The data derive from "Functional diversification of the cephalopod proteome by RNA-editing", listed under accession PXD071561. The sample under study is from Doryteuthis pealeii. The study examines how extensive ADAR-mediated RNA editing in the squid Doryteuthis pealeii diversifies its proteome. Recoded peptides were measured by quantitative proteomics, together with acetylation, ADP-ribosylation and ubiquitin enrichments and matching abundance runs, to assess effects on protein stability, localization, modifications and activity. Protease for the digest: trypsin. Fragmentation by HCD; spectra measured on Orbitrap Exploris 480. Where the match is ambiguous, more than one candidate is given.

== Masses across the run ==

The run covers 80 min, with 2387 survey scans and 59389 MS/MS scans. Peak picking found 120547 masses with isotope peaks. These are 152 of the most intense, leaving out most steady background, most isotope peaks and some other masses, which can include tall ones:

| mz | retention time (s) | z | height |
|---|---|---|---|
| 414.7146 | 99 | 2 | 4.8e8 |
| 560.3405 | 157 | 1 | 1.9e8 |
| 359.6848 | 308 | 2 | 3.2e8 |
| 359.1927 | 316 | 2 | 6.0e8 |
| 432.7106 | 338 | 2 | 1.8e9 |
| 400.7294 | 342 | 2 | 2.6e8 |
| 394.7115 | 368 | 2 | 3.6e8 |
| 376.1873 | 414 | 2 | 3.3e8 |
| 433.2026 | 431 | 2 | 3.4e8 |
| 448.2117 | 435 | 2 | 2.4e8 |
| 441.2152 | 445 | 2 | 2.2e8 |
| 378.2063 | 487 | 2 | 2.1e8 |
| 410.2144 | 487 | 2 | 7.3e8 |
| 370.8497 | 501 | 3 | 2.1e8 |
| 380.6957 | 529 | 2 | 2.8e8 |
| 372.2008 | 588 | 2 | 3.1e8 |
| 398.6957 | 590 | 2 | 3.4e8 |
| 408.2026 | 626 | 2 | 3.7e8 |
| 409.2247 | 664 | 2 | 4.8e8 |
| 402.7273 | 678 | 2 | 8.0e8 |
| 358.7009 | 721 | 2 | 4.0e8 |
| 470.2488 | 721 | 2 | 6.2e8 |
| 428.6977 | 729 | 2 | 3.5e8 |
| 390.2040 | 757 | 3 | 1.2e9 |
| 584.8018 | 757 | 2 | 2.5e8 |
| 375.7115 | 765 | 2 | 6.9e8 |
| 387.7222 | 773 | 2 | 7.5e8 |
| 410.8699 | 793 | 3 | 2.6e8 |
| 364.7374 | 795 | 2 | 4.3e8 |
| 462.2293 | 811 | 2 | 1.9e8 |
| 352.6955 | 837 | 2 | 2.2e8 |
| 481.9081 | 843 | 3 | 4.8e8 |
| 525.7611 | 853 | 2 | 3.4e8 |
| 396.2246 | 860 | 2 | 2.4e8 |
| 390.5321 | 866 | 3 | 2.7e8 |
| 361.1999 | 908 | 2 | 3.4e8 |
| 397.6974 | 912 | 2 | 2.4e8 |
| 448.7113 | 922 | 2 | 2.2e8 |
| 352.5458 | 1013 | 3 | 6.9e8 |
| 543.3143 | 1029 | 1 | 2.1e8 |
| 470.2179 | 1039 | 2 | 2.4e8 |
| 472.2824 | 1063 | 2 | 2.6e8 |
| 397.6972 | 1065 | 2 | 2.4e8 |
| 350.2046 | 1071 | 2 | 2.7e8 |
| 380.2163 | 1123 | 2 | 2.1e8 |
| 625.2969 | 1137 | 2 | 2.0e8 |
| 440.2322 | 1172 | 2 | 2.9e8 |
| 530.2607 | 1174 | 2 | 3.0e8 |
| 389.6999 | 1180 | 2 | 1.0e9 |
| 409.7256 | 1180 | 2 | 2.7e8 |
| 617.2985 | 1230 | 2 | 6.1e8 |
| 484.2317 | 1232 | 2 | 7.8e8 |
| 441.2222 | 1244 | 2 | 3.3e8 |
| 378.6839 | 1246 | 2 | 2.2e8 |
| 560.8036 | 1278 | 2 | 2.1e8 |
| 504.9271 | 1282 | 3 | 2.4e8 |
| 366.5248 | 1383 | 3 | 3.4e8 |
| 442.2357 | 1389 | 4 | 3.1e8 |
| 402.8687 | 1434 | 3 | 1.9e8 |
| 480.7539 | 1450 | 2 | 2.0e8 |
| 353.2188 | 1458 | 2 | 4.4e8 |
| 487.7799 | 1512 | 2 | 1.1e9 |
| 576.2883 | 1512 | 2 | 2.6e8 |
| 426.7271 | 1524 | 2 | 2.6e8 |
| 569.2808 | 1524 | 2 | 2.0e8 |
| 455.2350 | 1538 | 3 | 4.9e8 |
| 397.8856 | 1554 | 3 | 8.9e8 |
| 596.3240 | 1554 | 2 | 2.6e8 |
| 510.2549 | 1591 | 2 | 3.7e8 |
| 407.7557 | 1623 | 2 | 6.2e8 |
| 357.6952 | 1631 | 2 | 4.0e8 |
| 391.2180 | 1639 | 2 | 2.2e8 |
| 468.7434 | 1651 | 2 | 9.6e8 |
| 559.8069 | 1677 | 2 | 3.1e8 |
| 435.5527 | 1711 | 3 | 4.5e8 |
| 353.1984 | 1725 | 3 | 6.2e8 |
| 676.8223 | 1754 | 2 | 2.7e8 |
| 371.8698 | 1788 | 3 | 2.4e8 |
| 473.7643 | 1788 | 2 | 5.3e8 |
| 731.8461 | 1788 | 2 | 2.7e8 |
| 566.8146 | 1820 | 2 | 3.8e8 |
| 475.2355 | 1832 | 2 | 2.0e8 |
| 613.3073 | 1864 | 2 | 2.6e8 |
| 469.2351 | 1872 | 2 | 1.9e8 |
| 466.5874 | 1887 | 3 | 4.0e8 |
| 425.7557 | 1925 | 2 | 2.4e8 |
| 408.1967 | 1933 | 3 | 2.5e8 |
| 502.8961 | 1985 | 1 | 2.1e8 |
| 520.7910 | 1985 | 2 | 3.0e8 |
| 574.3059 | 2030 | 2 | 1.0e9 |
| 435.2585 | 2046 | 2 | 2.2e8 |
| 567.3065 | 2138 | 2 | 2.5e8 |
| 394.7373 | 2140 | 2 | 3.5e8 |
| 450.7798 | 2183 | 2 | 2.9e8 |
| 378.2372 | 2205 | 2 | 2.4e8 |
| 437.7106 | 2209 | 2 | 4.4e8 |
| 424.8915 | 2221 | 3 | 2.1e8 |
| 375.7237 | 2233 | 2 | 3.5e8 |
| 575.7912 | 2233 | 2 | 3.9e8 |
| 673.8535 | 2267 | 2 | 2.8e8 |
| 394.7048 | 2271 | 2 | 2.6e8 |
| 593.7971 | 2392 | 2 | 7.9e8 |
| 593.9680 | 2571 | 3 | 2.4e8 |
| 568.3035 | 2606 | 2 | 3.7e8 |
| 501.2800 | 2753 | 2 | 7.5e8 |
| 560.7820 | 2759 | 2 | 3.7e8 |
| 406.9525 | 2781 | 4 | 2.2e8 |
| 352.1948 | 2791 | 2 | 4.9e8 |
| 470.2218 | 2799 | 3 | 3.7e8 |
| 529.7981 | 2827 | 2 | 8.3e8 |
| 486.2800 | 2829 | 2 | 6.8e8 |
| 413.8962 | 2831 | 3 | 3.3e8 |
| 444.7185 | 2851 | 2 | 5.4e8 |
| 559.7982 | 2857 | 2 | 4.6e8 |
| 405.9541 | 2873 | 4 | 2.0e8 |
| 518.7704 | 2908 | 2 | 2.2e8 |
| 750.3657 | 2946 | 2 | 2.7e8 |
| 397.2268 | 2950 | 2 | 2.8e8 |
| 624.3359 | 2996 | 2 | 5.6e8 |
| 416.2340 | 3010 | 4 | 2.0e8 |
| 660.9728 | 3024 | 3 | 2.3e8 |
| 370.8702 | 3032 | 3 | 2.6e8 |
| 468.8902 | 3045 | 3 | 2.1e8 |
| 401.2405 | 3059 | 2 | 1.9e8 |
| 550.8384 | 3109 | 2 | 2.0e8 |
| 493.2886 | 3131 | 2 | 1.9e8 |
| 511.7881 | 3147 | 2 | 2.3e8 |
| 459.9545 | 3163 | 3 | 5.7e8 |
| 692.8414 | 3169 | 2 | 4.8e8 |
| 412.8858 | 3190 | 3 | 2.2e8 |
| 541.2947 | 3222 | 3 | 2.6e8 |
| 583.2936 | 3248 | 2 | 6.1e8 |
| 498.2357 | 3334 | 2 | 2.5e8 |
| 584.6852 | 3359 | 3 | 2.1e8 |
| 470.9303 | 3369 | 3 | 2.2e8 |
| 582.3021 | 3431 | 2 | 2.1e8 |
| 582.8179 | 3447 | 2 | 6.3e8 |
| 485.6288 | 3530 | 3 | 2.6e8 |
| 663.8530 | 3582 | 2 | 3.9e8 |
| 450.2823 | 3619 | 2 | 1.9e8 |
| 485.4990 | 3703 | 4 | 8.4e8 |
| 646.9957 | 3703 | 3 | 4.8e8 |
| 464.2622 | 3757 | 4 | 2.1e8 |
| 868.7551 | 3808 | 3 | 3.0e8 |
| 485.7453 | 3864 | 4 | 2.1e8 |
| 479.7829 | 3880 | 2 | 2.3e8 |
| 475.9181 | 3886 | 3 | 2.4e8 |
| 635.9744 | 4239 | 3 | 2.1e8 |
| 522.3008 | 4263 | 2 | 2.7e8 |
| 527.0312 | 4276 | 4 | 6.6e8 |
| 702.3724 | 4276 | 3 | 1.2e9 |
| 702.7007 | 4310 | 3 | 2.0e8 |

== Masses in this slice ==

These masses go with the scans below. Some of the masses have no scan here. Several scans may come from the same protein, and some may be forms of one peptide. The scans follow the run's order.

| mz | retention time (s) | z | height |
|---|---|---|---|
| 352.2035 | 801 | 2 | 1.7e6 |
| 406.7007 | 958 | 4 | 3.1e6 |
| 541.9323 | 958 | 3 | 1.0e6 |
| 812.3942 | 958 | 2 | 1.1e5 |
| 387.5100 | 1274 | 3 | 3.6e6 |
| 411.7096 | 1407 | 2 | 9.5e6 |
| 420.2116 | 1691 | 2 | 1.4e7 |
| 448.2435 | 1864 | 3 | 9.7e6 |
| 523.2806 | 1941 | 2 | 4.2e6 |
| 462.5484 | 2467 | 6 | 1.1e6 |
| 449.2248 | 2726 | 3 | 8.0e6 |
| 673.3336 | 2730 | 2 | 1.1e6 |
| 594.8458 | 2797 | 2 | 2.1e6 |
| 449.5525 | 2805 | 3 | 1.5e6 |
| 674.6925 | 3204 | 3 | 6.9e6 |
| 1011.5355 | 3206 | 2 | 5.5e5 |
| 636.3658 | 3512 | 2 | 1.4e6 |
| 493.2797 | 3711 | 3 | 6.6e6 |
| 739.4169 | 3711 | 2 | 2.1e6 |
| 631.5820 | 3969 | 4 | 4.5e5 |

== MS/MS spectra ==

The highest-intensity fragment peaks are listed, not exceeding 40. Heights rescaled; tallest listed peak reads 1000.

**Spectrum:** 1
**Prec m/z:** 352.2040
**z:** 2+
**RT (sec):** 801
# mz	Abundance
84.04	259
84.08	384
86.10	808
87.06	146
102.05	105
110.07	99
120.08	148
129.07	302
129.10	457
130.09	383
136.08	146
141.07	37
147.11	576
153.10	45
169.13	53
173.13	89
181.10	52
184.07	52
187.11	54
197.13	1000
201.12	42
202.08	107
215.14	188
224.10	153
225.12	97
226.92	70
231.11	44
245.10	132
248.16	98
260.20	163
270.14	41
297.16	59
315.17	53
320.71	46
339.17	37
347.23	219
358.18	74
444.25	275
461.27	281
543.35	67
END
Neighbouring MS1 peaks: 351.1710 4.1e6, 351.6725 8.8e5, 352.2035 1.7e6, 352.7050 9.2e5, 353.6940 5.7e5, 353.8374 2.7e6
What it could be: no peptide assigned

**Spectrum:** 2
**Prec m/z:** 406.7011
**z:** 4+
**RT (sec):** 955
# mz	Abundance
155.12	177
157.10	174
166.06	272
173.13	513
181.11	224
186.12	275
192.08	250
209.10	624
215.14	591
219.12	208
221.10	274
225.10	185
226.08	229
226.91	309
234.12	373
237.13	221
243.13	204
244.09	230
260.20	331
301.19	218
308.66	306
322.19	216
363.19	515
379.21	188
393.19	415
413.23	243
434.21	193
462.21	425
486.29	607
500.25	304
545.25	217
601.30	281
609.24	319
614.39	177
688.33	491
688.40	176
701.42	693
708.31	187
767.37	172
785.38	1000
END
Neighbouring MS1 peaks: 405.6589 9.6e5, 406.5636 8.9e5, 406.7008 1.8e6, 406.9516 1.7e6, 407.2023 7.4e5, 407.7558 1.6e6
What it could be:
1. LENVHM(ox)VPSTHSEK	90%
Peak assignments: y7 785.38; a2 215.14; y3 363.19; y6 688.33; y7++ 393.19; y4 500.25; y5 601.30; b2 243.13; y8-NH3++ 434.21; y7-H2O 767.37

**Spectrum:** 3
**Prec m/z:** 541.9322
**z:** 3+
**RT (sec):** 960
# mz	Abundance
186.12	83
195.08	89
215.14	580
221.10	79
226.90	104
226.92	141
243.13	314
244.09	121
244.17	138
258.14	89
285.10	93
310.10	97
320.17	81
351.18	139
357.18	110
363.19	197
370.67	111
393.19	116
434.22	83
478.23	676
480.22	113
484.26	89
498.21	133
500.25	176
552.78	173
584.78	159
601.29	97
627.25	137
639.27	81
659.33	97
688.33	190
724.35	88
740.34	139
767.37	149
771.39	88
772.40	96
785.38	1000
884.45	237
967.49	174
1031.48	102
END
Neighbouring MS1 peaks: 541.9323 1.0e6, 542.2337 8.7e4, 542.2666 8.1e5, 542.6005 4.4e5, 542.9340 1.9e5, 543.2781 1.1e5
The same neutral mass as scan 2, at another charge and at about the same time. The peaks in common include scan 2's b2, y3, y4, y5, y6, y7 and y7++.
What it could be:
1. LENVHM(ox)VPSTHSEK	99%
Peak assignments: y7 785.38; a2 215.14; b2 243.13; y8 884.45; y3 363.19; y6 688.33; y4 500.25; y9-CH4SO 967.49; y10-CH4SO++ 552.78; y10++ 584.78; y7-H2O 767.37; int(NVH) 351.18; b6 740.34; int(NVHM(ox)) 498.21; int(EN) 244.09; y7++ 393.19; int(ENVH) 480.22; b6++ 370.67; b3 357.18; y9 1031.48; y5 601.29; int(HM(ox)) 285.10; y2-H2O 258.14; y8-NH3++ 434.22; int(PSTHSE) 639.27

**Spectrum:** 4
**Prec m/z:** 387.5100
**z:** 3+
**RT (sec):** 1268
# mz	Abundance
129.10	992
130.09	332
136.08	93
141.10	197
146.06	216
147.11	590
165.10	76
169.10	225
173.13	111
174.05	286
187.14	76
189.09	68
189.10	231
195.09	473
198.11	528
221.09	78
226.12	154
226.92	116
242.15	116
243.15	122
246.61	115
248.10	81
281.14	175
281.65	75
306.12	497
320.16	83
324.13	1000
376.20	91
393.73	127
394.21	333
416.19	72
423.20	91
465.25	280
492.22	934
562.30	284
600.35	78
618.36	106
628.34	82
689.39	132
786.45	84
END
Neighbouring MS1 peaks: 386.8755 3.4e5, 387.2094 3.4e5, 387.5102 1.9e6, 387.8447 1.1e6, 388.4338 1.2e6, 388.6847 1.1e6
What it could be: unidentified

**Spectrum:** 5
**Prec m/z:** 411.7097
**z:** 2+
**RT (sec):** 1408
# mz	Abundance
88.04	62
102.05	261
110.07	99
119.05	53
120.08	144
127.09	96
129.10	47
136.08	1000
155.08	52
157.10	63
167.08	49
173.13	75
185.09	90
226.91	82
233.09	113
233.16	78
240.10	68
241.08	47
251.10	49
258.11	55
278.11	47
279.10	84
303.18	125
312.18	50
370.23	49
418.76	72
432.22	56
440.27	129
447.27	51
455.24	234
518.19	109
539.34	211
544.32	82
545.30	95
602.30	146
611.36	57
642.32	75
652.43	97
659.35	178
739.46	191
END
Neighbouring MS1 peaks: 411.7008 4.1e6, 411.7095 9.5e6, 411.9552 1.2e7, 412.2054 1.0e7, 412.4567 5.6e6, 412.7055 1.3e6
What it could be: not identified

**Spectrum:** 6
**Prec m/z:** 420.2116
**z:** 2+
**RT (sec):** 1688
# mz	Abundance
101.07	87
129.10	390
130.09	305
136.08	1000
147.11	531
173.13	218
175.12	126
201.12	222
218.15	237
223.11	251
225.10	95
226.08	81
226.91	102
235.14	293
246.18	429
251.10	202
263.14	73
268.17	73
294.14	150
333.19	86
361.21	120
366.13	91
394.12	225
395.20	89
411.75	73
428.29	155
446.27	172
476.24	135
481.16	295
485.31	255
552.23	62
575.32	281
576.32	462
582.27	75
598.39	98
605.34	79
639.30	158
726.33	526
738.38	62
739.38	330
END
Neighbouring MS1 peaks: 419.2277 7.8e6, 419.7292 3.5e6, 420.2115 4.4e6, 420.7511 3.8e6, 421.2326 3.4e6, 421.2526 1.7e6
What it could be: unidentified

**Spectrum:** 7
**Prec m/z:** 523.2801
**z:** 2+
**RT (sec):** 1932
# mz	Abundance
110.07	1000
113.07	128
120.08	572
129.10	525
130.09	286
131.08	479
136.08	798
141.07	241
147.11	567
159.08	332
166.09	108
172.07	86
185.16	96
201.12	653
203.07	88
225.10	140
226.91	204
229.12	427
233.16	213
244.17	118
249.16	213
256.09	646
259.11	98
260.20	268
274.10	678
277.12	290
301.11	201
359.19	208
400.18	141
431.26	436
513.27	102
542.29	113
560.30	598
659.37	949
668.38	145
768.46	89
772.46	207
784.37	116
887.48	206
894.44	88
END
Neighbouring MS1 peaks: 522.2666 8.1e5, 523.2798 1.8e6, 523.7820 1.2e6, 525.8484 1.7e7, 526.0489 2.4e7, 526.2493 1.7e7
What it could be:
1. ASDIVEGNLK	99%
Peak assignments: y6 659.37; b3 274.10; int(DI-CO) 201.12; b3-H2O 256.09; y5 560.30; y1 147.11; y1-H2O 129.10; a2 131.08; y4 431.26; int(DI) 229.12; b2 159.08; y1-NH3 130.09; y2 260.20; b2-H2O 141.07; y7 772.46; y8 887.48; int(EGN) 301.11; int(VEGN) 400.18; y5-H2O 542.29; int(SD) 203.07; int(GN) 172.07

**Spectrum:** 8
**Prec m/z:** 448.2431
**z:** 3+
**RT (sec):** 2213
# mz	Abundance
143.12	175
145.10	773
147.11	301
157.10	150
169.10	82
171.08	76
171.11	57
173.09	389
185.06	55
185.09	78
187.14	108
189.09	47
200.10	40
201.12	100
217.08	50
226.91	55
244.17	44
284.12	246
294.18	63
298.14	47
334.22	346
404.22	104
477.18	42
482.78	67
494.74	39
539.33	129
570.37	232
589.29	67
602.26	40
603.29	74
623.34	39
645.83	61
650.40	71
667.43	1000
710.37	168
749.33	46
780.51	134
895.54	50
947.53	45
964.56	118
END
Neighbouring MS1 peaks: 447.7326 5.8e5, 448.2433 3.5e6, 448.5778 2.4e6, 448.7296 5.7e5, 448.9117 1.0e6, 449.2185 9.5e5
What it could be: unidentified

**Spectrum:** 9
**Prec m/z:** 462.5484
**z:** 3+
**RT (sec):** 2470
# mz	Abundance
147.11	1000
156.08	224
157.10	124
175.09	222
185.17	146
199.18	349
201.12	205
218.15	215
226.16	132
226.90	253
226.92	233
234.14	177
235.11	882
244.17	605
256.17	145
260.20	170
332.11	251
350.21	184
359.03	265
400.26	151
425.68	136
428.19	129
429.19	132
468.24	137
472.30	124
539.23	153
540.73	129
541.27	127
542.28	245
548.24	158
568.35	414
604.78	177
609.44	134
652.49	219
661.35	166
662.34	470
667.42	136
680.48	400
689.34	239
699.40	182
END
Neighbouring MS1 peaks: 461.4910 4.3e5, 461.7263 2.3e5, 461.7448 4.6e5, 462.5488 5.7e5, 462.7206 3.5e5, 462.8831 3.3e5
What it could be: not identified

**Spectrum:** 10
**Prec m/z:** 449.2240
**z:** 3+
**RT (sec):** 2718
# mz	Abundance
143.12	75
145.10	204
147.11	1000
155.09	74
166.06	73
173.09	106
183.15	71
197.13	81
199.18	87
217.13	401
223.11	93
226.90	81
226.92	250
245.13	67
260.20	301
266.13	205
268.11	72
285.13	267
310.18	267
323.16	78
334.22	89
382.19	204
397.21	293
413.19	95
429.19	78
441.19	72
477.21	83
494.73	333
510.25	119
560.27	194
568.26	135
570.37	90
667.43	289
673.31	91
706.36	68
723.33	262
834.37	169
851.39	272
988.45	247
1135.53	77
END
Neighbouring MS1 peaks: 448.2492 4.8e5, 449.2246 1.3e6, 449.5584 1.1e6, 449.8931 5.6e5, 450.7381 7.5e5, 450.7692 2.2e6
What it could be:
1. IPFHQYYSYK	99%
Peak assignments: y1 147.11; int(PF-CO) 217.13; y7++ 494.73; y3 397.21; y6 851.39; int(FH) 285.13; y2 310.18; y5 723.33; y7 988.45; int(HQ) 266.13; int(PFH) 382.19; y4 560.27; y6-NH3 834.37; y8++ 568.26; int(PFHQ) 510.25; int(FHQ) 413.19; int(PFHQY) 673.31; int(HQY) 429.19; y8 1135.53; a2 183.15; int(PF) 245.13

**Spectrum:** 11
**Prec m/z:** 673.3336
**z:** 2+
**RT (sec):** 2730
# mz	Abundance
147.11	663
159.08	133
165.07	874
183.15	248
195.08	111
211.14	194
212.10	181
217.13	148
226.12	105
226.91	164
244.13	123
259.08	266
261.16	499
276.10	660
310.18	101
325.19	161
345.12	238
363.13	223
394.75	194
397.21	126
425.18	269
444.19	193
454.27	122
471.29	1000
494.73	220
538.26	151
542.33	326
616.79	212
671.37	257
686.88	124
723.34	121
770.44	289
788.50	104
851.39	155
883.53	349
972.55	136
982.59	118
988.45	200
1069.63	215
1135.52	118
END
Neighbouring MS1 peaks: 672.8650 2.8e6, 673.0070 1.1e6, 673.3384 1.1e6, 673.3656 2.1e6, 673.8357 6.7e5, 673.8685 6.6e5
Same neutral mass as scan 10, in a different charge state and at about the same time. Recurring here: scan 10's y1, y2, y3, y5, y6, y7, y7++ and y8.
What it could be:
1. IPFHQYYSYK	99%
Peak assignments: y1 147.11; a2 183.15; y7++ 494.73; y9++ 616.79; y7 988.45; b2 211.14; y6 851.39; y3 397.21; y5 723.34; y8 1135.52; y2 310.18

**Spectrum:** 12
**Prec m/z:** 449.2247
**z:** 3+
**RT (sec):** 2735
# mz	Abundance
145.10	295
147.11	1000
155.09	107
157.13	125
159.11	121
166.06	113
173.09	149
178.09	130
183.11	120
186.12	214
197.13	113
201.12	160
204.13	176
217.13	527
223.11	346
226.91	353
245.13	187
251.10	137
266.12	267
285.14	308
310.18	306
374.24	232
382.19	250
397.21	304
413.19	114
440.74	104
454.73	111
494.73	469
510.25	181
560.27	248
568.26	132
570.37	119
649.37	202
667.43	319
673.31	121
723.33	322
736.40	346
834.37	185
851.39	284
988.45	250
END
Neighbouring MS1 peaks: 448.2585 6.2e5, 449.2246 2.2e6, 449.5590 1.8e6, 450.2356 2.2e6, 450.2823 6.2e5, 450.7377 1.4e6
The same neutral mass as scan 11, in a different charge state and at about the same time. Shared peaks include that scan's y1, y2, y3, y5, y6, y7 and y7++.
What it could be:
1. IPFHQYYSYK	99%
Peak assignments: y1 147.11; y7++ 494.73; y5 723.33; y2 310.18; y3 397.21; y6 851.39; y7 988.45; int(PFH) 382.19; y4 560.27; y6-NH3 834.37; int(PFHQ) 510.25; int(PFHQY) 673.31; int(FHQ) 413.19

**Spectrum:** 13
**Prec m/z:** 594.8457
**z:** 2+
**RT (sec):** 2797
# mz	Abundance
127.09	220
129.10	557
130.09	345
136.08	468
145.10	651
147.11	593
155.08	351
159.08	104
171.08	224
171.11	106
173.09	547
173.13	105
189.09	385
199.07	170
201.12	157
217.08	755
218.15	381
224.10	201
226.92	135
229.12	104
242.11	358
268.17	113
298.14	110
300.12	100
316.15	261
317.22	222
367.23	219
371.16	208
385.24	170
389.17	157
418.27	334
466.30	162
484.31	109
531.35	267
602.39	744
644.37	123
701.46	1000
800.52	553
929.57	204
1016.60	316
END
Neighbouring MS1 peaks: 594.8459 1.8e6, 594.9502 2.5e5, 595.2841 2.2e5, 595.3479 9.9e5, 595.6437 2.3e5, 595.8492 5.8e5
What it could be:
1. ATSEVVALTVAK	99%
Peak assignments: y7 701.46; int(SE) 217.08; y6 602.39; a2 145.10; y1 147.11; y1-H2O 129.10; y8 800.52; b2 173.09; int(TS) 189.09; y2 218.15; b3-H2O 242.11; b2-H2O 155.08; y1-NH3 130.09; y4 418.27; y10 1016.60; y5 531.35; int(SEV) 316.15; int(TS-H2O) 171.08; y3 317.22; b4-H2O 371.16; y9 929.57; int(SE-H2O) 199.07; int(VALT) 385.24; b4 389.17; y2-NH3 201.12; int(SEV-H2O) 298.14; int(VA) 171.11; int(EV) 229.12

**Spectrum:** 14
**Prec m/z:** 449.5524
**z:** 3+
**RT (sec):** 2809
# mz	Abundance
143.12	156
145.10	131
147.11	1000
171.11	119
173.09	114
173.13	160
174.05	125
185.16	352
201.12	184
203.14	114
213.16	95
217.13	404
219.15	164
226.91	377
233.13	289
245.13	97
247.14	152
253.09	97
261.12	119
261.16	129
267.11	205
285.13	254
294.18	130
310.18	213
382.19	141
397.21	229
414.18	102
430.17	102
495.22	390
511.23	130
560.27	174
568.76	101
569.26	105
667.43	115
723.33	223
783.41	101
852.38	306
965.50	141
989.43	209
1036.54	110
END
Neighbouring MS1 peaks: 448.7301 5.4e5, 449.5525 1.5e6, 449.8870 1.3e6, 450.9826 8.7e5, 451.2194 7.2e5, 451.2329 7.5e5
Relative to scan 11, this peptide measures about 0.98 Da heavier. Recurring here: that scan's y1, y2, y3 and y5. Shifted by that mass, divided by the ion's charge: that scan's y6 to 852.38, y7 to 989.43, y7++ to 495.22.
What it could be:
1. IPFHQ(deam)YYSYK	99%
Peak assignments: y1 147.11; y7++ 495.22; y6 852.38; y3 397.21; y5 723.33; y2 310.18; y7 989.43; y4 560.27; int(PFH) 382.19; int(PFHQ(deam)) 511.23; y8++ iso1 569.26; int(FHQ(deam)) 414.18; int(HQ(deam)Y) 430.17; y8++ 568.76

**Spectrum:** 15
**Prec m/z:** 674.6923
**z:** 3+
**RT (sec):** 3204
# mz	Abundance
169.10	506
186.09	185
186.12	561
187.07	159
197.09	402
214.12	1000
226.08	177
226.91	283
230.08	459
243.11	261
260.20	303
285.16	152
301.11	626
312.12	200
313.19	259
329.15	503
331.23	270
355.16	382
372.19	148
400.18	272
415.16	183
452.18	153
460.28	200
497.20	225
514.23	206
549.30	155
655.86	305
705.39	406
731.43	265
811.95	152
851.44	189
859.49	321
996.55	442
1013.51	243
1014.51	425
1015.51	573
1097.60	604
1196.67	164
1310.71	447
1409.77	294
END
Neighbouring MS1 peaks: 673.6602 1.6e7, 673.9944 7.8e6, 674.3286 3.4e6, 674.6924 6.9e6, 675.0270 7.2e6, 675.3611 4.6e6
What it could be:
1. VNDANVVNVTHQTAVEALK	99%
Peak assignments: b2 214.12; int(NDA) 301.11; y10 1097.60; a2 186.12; b3 329.15; int(ND) 230.08; y12 1310.71; y9 996.55; y13++ 705.39; b2-NH3 197.09; y8 859.49; y12++ 655.86; y2 260.20; y13 1409.77; b4 400.18; y3 331.23; y7 731.43; int(NVV) 313.19; b5-NH3 497.20; b5 514.23; b3-NH3 312.12; y4 460.28; int(AN) 186.09; int(NDAN) 415.16; y11 1196.67; int(DA) 187.07; y10++ 549.30; int(ANV) 285.16; y15++ 811.95; a4 372.19

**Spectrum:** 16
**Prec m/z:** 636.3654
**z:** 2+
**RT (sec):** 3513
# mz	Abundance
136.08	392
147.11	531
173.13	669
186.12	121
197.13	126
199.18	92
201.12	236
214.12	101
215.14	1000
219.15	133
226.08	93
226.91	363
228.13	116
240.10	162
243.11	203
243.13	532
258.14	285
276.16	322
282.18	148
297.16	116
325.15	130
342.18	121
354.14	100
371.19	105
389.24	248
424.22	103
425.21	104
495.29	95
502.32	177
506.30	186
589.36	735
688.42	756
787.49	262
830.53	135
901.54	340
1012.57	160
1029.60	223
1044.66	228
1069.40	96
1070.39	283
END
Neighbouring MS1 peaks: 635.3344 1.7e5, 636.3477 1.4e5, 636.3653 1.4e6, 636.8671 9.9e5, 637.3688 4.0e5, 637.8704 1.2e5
What it could be:
1. LEQNVVSLIEK	99%
Peak assignments: a2 215.14; y6 688.42; y5 589.36; int(SL-CO) 173.13; b2 243.13; y1 147.11; y8 901.54; y2 276.16; y2-H2O 258.14; y7 787.49; y3 389.24; int(SL) 201.12; y9 1029.60; int(QN) 243.11; y9-H2O++ 506.30; y4 502.32; y9-NH3 1012.57; int(QNV) 342.18; int(NV-CO) 186.12; b3 371.19; int(NV) 214.12

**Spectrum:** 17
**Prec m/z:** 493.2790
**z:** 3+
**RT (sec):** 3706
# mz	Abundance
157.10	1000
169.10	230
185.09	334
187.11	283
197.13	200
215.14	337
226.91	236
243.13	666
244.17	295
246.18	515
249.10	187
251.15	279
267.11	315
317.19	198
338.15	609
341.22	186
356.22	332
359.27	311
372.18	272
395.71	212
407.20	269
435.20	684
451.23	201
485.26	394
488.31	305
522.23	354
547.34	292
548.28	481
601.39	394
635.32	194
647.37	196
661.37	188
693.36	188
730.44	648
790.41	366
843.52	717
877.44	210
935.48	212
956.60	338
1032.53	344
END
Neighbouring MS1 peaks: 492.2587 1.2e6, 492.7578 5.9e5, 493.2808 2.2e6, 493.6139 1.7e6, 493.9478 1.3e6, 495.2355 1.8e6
What it could be:
1. SPAEHLLEIELVK	99%
Peak assignments: a2 157.10; y7 843.52; int(PAEH) 435.20; int(LE) 243.13; y6 730.44; int(AEH) 338.15; y2 246.18; int(PAEHL) 548.28; y5 601.39; int(LEIE) 485.26; b5 522.23; y8 956.60; int(LE-CO) 215.14; b2 185.09; int(LLE) 356.22; int(EH) 267.11; y3 359.27; y4 488.31; y9++ 547.34; int(HL) 251.15; int(EIE) 372.18; int(PA) 169.10; b8 877.44; int(AEHL) 451.23; y11++ 647.37; b6 635.32; int(PAEHLL) 661.37; int(EH-H2O) 249.10

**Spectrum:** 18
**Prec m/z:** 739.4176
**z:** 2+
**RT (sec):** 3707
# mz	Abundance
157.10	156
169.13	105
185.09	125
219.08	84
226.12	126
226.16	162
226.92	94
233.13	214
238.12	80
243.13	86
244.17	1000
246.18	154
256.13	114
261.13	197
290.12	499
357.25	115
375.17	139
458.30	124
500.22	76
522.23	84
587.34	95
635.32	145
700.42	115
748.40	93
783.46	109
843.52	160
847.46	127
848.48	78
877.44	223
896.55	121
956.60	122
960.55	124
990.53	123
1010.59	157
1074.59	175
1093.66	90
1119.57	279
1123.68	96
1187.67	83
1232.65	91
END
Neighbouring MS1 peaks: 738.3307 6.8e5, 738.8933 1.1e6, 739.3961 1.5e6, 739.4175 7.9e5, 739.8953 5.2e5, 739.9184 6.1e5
The same neutral mass as scan 17, at another charge and at about the same time. Recurring here: that scan's b2, b5, b6, b8, y2, y7 and y8.
What it could be:
1. SPAEHLLEIELVK	99%
Peak assignments: b10 1119.57; b8 877.44; y7 843.52; a2 157.10; y2 246.18; b6 635.32; b2 185.09; b9 990.53; y8 956.60; b3 256.13; b7 748.40; b11 1232.65; y9 1093.66; b5 522.23; b3-H2O 238.12

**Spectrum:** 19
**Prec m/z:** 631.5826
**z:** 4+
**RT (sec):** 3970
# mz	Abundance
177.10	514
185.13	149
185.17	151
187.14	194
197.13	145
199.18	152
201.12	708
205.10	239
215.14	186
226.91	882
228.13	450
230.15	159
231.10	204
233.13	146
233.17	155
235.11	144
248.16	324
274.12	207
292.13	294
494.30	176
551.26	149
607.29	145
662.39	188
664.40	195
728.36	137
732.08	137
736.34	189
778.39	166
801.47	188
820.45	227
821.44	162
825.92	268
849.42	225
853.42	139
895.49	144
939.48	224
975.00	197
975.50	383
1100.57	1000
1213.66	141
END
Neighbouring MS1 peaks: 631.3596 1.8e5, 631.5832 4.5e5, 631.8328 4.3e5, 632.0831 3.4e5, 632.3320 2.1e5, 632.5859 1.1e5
What it could be:
1. GLGFSIAGGIGNEHIPSDHGIFVTK	90%
Peak assignments: y10 1100.57; b3 228.13; y19++ iso1 975.50; y2 248.16; int(GFS) 292.13; y15++ 825.92; y18++ 939.48; int(GFS-H2O) 274.12; y19++ 975.00; y6 664.40; y7 801.47; y4 494.30; y2-H2O 230.15; int(PSDHGI) 607.29; y11 1213.66

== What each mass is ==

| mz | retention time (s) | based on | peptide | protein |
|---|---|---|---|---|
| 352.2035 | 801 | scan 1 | unlabelled | - |
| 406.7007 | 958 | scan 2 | LENVHM(ox)VPSTHSEK | Dix |
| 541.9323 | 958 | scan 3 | LENVHM(ox)VPSTHSEK | Dix |
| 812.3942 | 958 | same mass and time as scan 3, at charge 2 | LENVHM(ox)VPSTHSEK | Dix |
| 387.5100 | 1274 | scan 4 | unlabelled | - |
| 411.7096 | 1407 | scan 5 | unlabelled | - |
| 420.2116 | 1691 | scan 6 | unlabelled | - |
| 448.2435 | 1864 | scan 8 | unlabelled | - |
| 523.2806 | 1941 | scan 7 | ASDIVEGNLK | Dix |
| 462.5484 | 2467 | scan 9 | unlabelled | - |
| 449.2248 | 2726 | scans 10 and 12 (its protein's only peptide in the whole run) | IPFHQYYSYK | cytb (rests on one peptide) |
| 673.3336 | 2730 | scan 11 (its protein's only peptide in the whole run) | IPFHQYYSYK | cytb (rests on one peptide) |
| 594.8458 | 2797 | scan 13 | ATSEVVALTVAK | Dlg |
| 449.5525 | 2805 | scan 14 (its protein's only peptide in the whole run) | IPFHQ(deam)YYSYK | cytb (rests on one peptide) |
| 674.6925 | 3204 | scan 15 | VNDANVVNVTHQTAVEALK | Dlg |
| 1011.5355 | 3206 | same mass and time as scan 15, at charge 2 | VNDANVVNVTHQTAVEALK | Dlg |
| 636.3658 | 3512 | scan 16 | LEQNVVSLIEK | Dix |
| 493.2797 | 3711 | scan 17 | SPAEHLLEIELVK | Dlg |
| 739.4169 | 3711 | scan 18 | SPAEHLLEIELVK | Dlg |
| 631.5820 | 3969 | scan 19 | GLGFSIAGGIGNEHIPSDHGIFVTK | Dlg |

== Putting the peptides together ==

- Scans 2, 3, 7 and 16: 3 peptides of Dixin (Dix, A0A8E6UIC7, Doryteuthis pealeii). These scans cover residues 81-94, 117-126 and 502-512 of its 642 residues.
- Scans 13, 15, 17, 18 and 19: 4 peptides of Discs large (Dlg, A0A8E6P5C4, Doryteuthis pealeii). These scans cover residues 248-266, 281-293, 297-321 and 362-373 of its 497 residues.